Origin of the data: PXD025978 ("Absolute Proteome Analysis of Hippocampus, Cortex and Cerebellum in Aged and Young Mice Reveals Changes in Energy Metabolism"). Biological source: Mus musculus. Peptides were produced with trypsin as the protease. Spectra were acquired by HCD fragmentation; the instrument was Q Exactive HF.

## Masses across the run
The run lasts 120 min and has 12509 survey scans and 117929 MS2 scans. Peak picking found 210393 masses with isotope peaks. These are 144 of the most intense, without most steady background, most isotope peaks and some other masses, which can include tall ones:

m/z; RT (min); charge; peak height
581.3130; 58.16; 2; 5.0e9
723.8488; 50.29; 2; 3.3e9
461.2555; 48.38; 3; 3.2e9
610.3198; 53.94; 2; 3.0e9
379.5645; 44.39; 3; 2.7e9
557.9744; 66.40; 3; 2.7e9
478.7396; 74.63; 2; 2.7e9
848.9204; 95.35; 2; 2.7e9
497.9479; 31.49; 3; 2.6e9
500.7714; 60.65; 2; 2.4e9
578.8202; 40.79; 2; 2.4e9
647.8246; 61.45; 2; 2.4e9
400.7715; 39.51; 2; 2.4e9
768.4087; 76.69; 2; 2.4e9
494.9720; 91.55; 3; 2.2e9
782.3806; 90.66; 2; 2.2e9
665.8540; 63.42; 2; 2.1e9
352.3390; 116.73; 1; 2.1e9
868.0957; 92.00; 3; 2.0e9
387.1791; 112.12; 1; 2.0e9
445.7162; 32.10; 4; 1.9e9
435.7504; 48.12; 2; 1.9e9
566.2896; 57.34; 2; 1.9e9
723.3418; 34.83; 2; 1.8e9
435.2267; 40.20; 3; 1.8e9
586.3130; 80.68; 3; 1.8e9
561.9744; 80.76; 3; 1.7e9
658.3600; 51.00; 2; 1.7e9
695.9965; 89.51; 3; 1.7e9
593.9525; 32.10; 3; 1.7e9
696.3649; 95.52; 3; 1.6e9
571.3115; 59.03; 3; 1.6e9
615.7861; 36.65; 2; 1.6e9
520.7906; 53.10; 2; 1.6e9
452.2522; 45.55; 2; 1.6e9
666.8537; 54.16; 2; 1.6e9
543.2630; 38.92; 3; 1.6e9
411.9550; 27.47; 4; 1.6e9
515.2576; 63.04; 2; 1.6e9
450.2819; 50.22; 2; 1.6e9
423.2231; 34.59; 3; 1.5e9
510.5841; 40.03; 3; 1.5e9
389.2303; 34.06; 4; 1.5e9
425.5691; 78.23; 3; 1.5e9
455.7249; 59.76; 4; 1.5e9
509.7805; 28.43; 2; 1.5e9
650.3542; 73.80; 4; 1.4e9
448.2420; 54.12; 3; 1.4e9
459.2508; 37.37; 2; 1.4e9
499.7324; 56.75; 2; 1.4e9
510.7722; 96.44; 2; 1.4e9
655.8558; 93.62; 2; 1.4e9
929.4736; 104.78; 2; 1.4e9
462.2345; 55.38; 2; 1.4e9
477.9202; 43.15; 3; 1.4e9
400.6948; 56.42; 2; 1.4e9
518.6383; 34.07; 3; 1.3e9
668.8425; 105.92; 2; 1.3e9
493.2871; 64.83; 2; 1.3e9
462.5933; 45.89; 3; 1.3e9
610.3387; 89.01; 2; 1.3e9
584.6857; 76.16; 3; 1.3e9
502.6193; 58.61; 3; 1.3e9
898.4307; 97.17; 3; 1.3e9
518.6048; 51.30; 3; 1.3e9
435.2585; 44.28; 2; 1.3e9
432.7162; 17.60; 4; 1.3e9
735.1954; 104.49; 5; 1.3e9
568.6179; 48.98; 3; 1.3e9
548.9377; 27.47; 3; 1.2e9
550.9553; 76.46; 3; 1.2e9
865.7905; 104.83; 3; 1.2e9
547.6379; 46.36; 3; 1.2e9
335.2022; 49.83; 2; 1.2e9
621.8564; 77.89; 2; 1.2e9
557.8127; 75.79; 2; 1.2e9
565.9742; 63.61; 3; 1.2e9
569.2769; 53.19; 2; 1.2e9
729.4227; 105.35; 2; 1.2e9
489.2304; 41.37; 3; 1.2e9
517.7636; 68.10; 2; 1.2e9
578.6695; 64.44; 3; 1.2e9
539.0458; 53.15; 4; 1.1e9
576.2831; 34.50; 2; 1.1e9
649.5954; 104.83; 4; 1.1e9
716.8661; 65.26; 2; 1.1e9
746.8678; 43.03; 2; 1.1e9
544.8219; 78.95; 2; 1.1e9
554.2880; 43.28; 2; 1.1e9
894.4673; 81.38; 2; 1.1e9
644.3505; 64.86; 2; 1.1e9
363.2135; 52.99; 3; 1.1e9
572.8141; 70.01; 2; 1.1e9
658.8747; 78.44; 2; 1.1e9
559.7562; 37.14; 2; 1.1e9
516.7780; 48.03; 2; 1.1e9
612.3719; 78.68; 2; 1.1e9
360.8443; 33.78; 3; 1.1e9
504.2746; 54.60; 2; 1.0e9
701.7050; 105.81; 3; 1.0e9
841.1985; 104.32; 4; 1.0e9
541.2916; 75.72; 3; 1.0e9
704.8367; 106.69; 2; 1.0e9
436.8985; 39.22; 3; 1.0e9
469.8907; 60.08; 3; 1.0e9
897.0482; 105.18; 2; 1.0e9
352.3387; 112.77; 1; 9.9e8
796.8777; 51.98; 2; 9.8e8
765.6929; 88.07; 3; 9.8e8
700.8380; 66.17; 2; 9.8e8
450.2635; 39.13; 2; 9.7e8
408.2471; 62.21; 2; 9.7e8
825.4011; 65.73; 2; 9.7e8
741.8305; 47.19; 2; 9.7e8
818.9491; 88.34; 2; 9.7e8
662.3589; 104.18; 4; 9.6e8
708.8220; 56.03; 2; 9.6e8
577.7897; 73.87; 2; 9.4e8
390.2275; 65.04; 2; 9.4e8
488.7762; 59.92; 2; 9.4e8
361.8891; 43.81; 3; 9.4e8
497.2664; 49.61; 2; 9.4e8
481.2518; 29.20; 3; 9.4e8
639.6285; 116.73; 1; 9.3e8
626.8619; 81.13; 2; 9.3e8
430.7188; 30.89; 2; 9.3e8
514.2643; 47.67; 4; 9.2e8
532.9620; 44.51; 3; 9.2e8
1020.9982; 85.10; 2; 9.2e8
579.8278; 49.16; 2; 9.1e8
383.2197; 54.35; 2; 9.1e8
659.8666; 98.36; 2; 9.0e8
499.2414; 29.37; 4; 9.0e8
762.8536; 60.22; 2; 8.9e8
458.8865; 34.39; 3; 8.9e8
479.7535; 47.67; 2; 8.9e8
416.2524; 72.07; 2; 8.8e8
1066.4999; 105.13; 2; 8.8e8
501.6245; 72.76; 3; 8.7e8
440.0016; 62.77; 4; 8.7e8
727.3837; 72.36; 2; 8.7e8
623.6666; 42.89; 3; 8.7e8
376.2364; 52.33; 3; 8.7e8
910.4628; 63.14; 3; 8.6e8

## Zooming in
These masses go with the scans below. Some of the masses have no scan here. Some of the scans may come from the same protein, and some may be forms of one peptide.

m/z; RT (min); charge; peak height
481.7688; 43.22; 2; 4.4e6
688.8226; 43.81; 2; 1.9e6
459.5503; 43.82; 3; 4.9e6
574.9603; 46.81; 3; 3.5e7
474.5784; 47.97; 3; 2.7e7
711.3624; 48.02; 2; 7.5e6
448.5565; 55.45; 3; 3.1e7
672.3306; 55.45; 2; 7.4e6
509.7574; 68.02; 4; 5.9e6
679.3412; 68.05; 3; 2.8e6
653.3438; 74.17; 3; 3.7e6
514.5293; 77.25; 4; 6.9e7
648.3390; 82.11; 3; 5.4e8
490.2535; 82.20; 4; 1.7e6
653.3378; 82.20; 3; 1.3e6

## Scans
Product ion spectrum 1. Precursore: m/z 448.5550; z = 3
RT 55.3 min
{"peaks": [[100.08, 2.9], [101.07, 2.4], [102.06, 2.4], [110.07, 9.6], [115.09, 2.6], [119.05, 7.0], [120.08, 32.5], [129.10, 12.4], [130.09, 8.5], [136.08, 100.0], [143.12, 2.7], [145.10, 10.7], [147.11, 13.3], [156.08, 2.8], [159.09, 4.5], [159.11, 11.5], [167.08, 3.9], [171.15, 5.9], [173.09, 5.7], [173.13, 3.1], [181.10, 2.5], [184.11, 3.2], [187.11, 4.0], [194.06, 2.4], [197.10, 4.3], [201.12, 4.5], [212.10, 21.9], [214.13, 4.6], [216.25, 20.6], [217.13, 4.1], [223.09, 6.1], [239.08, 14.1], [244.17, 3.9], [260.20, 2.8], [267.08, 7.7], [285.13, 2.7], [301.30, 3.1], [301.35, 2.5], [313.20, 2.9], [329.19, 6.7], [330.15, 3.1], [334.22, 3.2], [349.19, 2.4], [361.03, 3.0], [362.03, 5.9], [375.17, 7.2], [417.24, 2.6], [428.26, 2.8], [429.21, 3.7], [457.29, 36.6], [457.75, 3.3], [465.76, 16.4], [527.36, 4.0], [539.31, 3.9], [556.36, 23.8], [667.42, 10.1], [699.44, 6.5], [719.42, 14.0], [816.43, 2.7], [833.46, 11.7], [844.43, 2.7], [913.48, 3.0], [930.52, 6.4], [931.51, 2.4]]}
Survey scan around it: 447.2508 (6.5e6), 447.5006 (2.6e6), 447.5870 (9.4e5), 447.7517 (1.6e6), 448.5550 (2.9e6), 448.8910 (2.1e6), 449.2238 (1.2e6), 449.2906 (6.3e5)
Interpreted peaks:
y1+	147.11
y2+	244.17
y4+	457.29
y5+	556.36
y6+	719.42
y7+	833.46
y8+	930.52
y8++	465.76
b2+	267.08
y1-H2O+	129.10
y1-NH3+	130.09
y7-NH3+	816.43
a2+	239.08
int PN-CO	184.11
int PN	212.10
int GR	214.13
int VGR	313.20
int PNY	375.17
imm F	120.08
imm Y	136.08
Top candidate: YCFPNYVGRPK
Confidence: almost certain

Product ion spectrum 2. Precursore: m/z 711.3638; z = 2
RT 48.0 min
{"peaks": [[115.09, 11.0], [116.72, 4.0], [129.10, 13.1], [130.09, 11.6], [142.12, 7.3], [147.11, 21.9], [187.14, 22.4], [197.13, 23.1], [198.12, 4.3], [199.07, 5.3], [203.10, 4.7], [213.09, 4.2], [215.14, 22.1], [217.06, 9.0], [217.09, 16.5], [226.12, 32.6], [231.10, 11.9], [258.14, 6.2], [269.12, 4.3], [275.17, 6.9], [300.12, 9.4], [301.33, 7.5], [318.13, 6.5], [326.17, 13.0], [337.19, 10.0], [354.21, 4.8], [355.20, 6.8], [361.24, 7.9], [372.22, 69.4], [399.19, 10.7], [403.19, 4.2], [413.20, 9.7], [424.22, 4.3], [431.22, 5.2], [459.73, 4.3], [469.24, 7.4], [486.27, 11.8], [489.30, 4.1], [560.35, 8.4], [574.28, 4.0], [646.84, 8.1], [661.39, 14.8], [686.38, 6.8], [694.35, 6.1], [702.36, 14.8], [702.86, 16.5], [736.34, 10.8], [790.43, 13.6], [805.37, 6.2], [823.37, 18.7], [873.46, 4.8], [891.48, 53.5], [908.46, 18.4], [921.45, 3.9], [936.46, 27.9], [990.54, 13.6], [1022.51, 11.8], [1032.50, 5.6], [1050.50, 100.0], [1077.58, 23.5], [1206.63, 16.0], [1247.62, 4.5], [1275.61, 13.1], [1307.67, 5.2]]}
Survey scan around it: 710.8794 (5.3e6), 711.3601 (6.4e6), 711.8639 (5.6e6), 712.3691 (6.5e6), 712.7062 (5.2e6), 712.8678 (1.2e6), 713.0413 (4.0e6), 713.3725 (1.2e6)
Interpreted peaks:
y1+	147.11
y2+	275.17
y3+	372.22
y4+	486.27
y6+	686.38
y11++	646.84
b6+	736.34
b7+	823.37
b8+	936.46
b9+	1050.50
b10++	574.28
b11+	1275.61
y1-H2O+	129.10
y1-NH3+	130.09
y2-NH3+	258.14
y3-H2O+	354.21
y3-NH3+	355.20
y4-NH3+	469.24
b2-NH3+	269.12
b7-H2O+	805.37
b7-H2O++	403.19
b8-H2O++	459.73
b9-H2O+	1032.50
a8+	908.46
a9+	1022.51
a11+	1247.62
p-H2O++	702.36
p-NH3++	702.86
int PQ-CO	198.12
int PQ	226.12
Top candidate: ERACYLSINPQK
Confidence: almost certain
Probable second peptide in the scan: ITESVTETAQTIK (2+), giving b2+ 215.14, y3+ 361.24, y4+ 489.30, y6+ 661.39, y7+ 790.43, y8+ 891.48, y9+ 990.54, y10+ 1077.58, y11+ 1206.63, y12+ 1307.67

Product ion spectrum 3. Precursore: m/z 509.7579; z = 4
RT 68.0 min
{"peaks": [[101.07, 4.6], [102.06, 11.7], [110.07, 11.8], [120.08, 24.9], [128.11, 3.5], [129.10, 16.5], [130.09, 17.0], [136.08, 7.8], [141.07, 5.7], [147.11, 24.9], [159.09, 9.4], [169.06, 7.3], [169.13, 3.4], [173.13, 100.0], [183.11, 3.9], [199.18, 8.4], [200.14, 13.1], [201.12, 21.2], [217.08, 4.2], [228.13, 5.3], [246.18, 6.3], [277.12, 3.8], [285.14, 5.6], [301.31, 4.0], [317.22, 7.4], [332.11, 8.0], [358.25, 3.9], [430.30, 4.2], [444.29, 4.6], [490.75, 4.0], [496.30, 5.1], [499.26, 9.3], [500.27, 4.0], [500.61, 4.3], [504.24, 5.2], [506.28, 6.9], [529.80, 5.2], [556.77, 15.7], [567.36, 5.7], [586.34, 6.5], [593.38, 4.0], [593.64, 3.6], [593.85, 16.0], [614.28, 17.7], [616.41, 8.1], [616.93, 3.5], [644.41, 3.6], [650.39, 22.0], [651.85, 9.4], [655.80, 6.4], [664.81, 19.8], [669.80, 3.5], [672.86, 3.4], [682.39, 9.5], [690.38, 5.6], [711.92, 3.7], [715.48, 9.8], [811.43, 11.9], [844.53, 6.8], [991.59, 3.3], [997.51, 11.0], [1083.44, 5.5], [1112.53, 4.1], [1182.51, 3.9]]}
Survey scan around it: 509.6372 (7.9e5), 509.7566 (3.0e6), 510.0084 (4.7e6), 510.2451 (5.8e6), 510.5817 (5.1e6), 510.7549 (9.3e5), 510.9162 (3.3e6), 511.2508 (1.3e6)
Interpreted peaks:
y1+	147.11
y5+	616.41
y6+	715.48
y6++	358.25
y7+	844.53
y8+	991.59
y8++	496.30
y12++	690.38
y13+++	506.28
y15+++	593.64
y1-H2O+	129.10
y1-NH3+	130.09
b2-H2O+	169.06
a1+	102.06
imm H	110.07
imm F	120.08
Top candidate: EGADFHTSAEFEVVRTIK
Confidence: highly likely

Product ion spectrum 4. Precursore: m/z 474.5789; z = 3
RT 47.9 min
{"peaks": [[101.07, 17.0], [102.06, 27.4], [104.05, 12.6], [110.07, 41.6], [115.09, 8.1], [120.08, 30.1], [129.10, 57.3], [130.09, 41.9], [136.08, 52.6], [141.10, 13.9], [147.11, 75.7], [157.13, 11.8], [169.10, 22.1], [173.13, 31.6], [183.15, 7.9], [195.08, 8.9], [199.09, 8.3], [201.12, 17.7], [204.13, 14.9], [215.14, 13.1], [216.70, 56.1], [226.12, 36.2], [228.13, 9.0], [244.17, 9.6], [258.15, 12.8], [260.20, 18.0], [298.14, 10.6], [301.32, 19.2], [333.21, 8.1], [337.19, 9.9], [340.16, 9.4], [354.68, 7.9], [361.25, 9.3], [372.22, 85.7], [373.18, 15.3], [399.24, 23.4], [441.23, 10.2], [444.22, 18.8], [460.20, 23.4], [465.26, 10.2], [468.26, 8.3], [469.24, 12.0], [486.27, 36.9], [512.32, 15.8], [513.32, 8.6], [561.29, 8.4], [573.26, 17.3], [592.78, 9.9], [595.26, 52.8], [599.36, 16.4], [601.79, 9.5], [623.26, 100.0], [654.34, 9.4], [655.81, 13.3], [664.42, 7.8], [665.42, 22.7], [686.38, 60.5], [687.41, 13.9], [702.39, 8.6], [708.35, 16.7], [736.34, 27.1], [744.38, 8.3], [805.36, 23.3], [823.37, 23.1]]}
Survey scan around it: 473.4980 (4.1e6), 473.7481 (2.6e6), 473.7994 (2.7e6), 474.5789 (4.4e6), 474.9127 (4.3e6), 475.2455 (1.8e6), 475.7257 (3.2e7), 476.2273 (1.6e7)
Same neutral mass as scan 2, at another charge and at about the same time. The peaks in common include that scan's b6+, b7+, y1+, y3+, y4+ and y6+.
Interpreted peaks:
y1+	147.11
y3+	372.22
y4+	486.27
y5+	599.36
y6+	686.38
b4+	460.20
b5+	623.26
b6+	736.34
b7+	823.37
y1-H2O+	129.10
y1-NH3+	130.09
y2-NH3+	258.15
y4-H2O+	468.26
y4-NH3+	469.24
b3-NH3+	340.16
b7-H2O+	805.36
a1+	102.06
a5+	595.26
a6+	708.35
int LS-CO	173.13
int LS	201.12
int PQ	226.12
int IN	228.13
imm Q	101.07
imm Y	136.08
Top candidate: ERACYLSINPQK
Confidence: almost certain

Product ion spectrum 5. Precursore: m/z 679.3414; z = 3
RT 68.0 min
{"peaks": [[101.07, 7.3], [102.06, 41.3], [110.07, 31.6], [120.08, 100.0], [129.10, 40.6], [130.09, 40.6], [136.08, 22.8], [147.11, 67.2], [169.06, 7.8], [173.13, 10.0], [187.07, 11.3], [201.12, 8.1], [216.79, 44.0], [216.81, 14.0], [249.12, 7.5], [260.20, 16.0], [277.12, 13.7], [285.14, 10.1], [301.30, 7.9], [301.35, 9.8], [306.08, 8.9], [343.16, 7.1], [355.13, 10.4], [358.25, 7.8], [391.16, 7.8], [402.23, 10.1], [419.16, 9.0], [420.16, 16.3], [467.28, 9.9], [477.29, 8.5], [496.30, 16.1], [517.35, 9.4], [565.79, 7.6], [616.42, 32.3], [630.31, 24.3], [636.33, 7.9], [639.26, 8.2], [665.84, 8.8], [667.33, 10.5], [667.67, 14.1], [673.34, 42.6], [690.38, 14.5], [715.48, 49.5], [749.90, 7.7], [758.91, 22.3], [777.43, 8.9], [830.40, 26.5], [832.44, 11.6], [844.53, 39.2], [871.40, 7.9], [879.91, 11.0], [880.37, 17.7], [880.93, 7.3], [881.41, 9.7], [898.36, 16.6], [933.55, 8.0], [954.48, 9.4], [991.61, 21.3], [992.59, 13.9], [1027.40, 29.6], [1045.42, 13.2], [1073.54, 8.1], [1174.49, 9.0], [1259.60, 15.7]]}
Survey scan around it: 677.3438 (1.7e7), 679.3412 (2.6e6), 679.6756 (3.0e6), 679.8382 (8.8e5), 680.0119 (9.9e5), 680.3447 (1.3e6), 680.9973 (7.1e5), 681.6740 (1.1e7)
The same neutral mass as scan 3, at another charge and at about the same time. Recurring here: that scan's y1+, y5+, y6+, y6++, y7+, y8+, y8++ and y12++.
Interpreted peaks:
y1+	147.11
y2+	260.20
y4+	517.35
y5+	616.42
y6+	715.48
y6++	358.25
y7+	844.53
y8+	991.61
y8++	496.30
y12++	690.38
y13++	758.91
y14++	832.44
y17+++	636.33
b2+	187.07
b10+	1045.42
y1-H2O+	129.10
y1-NH3+	130.09
y13-H2O++	749.90
b2-H2O+	169.06
b4-H2O+	355.13
b6-H2O+	639.26
b9-H2O+	898.36
b10-H2O+	1027.40
b11-H2O+	1174.49
b16-H2O++	879.91
a1+	102.06
p-H2O+++	673.34
int EF-CO	249.12
int EF	277.12
int FH	285.14
imm H	110.07
imm F	120.08
Top candidate: EGADFHTSAEFEVVRTIK
Confidence: almost certain

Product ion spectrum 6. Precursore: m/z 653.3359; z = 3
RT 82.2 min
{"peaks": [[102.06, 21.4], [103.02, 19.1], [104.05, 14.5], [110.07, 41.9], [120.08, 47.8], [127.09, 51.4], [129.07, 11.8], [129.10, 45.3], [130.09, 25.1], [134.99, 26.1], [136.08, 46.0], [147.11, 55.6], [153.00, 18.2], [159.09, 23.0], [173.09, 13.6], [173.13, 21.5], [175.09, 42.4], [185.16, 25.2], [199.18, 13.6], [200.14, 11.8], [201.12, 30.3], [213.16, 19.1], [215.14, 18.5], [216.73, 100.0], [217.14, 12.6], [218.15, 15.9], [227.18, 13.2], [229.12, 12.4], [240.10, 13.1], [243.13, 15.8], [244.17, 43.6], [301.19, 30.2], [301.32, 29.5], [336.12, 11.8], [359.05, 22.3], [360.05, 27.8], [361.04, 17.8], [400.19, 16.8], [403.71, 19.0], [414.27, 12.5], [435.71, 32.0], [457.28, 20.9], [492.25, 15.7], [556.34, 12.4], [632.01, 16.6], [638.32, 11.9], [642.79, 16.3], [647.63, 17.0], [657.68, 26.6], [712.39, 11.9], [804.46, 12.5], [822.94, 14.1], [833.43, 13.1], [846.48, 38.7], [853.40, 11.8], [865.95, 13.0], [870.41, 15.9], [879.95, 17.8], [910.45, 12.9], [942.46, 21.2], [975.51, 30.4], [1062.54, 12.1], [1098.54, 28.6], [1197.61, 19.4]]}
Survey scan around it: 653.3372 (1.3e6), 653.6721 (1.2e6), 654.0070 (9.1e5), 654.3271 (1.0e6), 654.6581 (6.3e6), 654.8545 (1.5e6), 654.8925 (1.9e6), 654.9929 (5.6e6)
Interpreted peaks:
y1+	147.11
y2+	244.17
y3+	301.19
y4+	414.27
y8+	846.48
y9+	975.51
b7++	400.19
b8+	870.41
b8++	435.71
b9++	492.25
b12++	642.79
y1-H2O+	129.10
y1-NH3+	130.09
p-CH4SO+++	632.01
imm E	102.06
imm M	104.05
imm H	110.07
imm F	120.08
Top candidate: HMRVM(+15.99)AGALEGDLFIGPK
Confidence: about even
Close rivals: HM(+15.99)RVMAGALEGDLFIGPK [less likely]

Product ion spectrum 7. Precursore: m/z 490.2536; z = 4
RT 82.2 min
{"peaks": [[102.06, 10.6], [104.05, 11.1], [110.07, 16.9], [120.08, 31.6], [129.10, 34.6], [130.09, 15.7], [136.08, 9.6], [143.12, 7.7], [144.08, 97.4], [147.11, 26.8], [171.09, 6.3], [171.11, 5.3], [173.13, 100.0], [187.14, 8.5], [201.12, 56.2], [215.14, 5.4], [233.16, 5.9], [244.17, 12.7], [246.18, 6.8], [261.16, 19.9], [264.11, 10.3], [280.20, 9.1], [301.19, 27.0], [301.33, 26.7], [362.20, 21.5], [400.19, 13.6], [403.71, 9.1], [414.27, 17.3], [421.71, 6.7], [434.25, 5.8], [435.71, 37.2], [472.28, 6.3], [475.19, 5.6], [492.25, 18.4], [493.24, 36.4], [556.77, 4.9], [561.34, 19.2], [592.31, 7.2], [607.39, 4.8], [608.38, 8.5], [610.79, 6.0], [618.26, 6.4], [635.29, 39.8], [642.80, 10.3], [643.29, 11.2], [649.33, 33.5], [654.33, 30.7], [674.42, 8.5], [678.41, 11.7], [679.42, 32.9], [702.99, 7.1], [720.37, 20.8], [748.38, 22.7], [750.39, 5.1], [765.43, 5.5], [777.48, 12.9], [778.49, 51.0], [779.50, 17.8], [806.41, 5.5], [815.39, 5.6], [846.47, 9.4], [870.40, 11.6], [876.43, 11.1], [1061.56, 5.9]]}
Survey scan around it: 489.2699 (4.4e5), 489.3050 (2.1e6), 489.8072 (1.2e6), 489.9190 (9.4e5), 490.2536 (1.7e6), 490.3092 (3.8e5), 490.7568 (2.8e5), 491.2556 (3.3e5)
Interpreted peaks:
y1+	147.11
y2+	244.17
y3+	301.19
y4+	414.27
y5+	561.34
y6+	674.42
y8+	846.47
b7++	400.19
b8+	870.40
b8++	435.71
b9++	492.25
b10++	556.77
b12++	642.80
y1-H2O+	129.10
y1-NH3+	130.09
b8-CH4SO+	806.41
imm E	102.06
imm M	104.05
imm H	110.07
imm F	120.08
Top candidate: HMRVM(+15.99)AGALEGDLFIGPK
Confidence: about even
Close rivals: HM(+15.99)RVMAGALEGDLFIGPK [about even]

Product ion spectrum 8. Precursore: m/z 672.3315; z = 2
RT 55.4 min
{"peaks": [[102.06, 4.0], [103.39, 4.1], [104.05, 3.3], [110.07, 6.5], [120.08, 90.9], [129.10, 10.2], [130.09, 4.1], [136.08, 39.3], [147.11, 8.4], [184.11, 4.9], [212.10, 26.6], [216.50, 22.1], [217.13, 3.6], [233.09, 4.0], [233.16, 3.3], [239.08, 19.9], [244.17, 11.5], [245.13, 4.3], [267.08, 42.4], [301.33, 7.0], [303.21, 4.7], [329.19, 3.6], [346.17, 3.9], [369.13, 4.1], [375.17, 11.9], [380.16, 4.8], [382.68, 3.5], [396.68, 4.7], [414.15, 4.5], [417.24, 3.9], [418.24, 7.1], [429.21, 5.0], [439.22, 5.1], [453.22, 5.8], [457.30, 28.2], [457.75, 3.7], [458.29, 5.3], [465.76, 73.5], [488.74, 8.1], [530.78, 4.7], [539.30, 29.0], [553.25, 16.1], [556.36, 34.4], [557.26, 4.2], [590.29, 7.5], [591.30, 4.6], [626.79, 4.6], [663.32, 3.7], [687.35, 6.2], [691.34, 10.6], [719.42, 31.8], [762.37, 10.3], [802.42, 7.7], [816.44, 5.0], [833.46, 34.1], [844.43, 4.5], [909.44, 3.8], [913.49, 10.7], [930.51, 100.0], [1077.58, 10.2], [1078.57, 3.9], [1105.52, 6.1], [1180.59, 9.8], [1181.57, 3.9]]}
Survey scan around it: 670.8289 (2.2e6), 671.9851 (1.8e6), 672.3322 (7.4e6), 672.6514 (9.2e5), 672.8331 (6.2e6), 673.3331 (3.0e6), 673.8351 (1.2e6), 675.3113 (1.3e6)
The same neutral mass as scan 1, at another charge and at about the same time. Recurring here: that scan's b2+, y1+, y2+, y5+, y6+, y7+, y8+ and y8++.
Interpreted peaks:
y1+	147.11
y2+	244.17
y5+	556.36
y6+	719.42
y7+	833.46
y7++	417.24
y8+	930.51
y8++	465.76
y9+	1077.58
y9++	539.30
y10+	1180.59
b2+	267.08
b3+	414.15
y1-H2O+	129.10
y1-NH3+	130.09
y7-NH3+	816.44
y8-NH3+	913.49
y9-NH3++	530.78
a2+	239.08
p-H2O++	663.32
int PN-CO	184.11
int PN	212.10
int FP-CO	217.13
int FP	245.13
int PNY	375.17
int PNYVGR	687.35
imm F	120.08
imm Y	136.08
Top candidate: YCFPNYVGRPK
Confidence: almost certain

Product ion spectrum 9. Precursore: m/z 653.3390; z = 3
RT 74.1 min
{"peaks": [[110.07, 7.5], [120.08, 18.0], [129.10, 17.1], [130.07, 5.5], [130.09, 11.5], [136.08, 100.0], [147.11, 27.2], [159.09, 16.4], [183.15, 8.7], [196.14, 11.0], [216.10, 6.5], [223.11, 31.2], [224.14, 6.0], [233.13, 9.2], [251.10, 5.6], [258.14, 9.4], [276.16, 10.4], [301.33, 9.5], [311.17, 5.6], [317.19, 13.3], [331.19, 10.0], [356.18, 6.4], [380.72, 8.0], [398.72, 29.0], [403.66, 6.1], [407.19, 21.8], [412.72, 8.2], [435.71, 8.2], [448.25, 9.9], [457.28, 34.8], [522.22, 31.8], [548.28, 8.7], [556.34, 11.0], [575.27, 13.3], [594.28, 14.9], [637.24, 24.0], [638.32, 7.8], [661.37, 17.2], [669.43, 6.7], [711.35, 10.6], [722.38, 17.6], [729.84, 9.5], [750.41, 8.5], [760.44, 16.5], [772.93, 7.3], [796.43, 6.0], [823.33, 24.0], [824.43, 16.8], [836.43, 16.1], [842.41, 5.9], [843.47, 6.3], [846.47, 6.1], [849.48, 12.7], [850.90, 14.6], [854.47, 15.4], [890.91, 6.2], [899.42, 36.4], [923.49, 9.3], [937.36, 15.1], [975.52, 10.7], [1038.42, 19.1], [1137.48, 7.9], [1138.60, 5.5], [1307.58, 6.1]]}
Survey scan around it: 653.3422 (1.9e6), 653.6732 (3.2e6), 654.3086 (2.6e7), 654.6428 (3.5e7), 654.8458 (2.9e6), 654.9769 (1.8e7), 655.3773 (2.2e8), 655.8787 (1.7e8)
Interpreted peaks:
y1+	147.11
y8+	846.47
y9+	975.52
b8++	435.71
y1-H2O+	129.10
y1-NH3+	130.09
y16-H2O++	836.43
b3-H2O+	407.19
imm H	110.07
imm F	120.08
Top candidate: HMRVM(+15.99)AGALEGDLFIGPK
Confidence: less likely
Close rivals: HM(+15.99)RVMAGALEGDLFIGPK [less likely]

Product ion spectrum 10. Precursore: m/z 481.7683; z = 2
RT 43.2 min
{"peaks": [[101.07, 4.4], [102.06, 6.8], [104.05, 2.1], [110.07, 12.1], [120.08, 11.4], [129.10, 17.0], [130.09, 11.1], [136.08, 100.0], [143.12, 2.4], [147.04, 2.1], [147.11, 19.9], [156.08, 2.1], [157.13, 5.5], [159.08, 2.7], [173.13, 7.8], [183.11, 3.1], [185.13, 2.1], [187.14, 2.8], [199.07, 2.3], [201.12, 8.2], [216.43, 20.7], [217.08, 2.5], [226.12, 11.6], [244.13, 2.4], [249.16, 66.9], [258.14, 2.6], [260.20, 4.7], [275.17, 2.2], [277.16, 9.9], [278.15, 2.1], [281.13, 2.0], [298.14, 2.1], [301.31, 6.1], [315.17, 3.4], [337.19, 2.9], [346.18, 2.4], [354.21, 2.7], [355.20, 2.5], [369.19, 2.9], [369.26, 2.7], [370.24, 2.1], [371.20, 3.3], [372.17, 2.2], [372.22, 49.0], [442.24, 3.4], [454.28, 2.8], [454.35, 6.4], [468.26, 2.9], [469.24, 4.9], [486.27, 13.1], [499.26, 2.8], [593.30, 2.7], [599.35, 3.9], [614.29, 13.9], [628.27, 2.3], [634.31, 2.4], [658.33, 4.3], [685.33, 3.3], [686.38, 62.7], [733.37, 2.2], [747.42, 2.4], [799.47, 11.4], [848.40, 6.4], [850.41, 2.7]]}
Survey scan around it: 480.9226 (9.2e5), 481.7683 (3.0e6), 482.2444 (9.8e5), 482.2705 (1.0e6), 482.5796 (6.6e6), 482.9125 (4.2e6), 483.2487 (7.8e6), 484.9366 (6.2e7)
Relative to scan 2, the neutral mass is about 459.19 Da lighter. The peaks in common include scan 2's y1+, y2+, y3+, y4+ and y6+. Moved by the same mass: that scan's b6+ to 277.16 (b2+ here).
Interpreted peaks:
y1+	147.11
y2+	275.17
y3+	372.22
y4+	486.27
y5+	599.35
y6+	686.38
y7+	799.47
b2+	277.16
y1-H2O+	129.10
y1-NH3+	130.09
y2-NH3+	258.14
y3-H2O+	354.21
y3-NH3+	355.20
y4-H2O+	468.26
y4-NH3+	469.24
b3-H2O+	346.18
a2+	249.16
int LS-CO	173.13
int LS-H2O	183.11
int LS	201.12
int PQ	226.12
int SIN	315.17
imm Q	101.07
imm Y	136.08
Top candidate: YLSINPQK
Confidence: almost certain

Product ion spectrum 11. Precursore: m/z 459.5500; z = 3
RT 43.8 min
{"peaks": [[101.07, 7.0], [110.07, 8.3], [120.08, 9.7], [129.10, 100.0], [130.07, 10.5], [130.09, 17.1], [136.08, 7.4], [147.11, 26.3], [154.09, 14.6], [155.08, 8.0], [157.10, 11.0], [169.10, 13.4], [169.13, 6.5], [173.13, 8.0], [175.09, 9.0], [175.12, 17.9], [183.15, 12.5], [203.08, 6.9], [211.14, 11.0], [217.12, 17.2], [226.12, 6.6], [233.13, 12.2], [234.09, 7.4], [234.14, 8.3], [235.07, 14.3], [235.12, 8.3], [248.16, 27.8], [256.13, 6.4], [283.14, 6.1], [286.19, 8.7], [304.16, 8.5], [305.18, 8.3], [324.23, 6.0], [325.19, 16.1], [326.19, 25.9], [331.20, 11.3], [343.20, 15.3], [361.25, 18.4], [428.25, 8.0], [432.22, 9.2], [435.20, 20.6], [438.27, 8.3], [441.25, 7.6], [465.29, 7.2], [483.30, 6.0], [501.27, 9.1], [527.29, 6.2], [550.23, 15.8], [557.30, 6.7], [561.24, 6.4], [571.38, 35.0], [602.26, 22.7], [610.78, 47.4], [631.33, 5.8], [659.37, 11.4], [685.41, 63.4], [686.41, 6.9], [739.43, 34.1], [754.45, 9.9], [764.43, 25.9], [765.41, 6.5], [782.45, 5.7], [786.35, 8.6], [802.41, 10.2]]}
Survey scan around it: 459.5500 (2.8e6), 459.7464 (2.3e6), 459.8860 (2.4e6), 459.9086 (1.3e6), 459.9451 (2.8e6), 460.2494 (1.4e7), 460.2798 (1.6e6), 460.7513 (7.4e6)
Interpreted peaks:
y1+	175.12
y2+	304.16
y3+	435.20
y4+	550.23
y8++	561.24
y9++	610.78
b2+	157.10
b5+	527.29
y9-NH3++	602.26
a2+	129.10
Top candidate: GVVRDWNDMER
Confidence: almost certain

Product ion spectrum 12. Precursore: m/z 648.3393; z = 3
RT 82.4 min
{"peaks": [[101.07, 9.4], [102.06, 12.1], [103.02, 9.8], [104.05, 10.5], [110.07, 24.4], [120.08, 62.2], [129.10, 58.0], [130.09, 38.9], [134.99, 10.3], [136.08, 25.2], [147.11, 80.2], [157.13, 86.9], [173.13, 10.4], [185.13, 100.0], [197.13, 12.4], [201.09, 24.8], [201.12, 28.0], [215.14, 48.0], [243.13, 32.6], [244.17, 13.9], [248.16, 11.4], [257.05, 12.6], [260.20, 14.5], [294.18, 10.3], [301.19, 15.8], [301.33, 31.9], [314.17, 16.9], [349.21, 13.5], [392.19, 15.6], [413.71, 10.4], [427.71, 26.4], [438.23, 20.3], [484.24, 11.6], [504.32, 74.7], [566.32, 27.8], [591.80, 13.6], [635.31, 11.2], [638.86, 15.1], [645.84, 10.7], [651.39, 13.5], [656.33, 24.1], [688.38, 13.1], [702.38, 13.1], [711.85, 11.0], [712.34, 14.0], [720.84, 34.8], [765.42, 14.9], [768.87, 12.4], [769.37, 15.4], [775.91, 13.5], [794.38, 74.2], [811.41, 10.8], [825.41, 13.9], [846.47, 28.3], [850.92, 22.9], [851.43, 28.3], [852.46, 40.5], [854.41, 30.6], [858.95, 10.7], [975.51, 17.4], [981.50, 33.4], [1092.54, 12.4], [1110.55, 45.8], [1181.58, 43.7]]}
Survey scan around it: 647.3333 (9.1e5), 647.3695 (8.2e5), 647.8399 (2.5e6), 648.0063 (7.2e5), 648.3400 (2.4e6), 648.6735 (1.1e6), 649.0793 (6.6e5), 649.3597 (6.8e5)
Interpreted peaks:
y1+	147.11
y2+	244.17
y3+	301.19
y8+	846.47
y9+	975.51
b7++	392.19
b8+	854.41
b8++	427.71
y1-H2O+	129.10
y1-NH3+	130.09
int ALE	314.17
imm E	102.06
imm M	104.05
imm H	110.07
imm F	120.08
Top candidate: HMRVMAGALEGDLFIGPK with an M+1 precursor
Confidence: highly likely

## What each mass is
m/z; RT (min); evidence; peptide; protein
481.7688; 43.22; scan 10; YLSINPQK; Actr1b (or a close relative)
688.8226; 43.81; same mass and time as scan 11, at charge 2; GVVRDWNDMER; Actr1b
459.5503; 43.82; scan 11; GVVRDWNDMER; Actr1b
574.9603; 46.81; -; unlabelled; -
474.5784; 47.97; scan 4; ERACYLSINPQK; Actr1b (or a close relative)
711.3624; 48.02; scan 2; ERACYLSINPQK; Actr1b (or a close relative)
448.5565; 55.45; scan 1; YCFPNYVGRPK; Actr1b (or a close relative)
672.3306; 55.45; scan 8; YCFPNYVGRPK; Actr1b (or a close relative)
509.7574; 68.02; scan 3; EGADFHTSAEFEVVRTIK; Actr1b
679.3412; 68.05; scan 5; EGADFHTSAEFEVVRTIK; Actr1b
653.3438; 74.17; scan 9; HMRVM(+15.99)AGALEGDLFIGPK (only a guess); Actr1b, if the peptide is right
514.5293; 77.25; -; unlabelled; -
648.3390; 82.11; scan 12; HMRVMAGALEGDLFIGPK with an M+1 precursor; Actr1b
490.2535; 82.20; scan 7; HMRVM(+15.99)AGALEGDLFIGPK (site uncertain); Actr1b
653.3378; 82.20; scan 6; HMRVM(+15.99)AGALEGDLFIGPK (site uncertain); Actr1b

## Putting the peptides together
- Scans 1, 2, 3, 4, 5, 6, 7, 8, 10, 11 and 12: 6 peptides of Beta-centractin (Actr1b, Q8R5C5). These scans cover residues 33-61, 78-88 and 201-230 of its 376 residues. 3 of the peptides could also come from a close relative. Scan 9 may belong here too.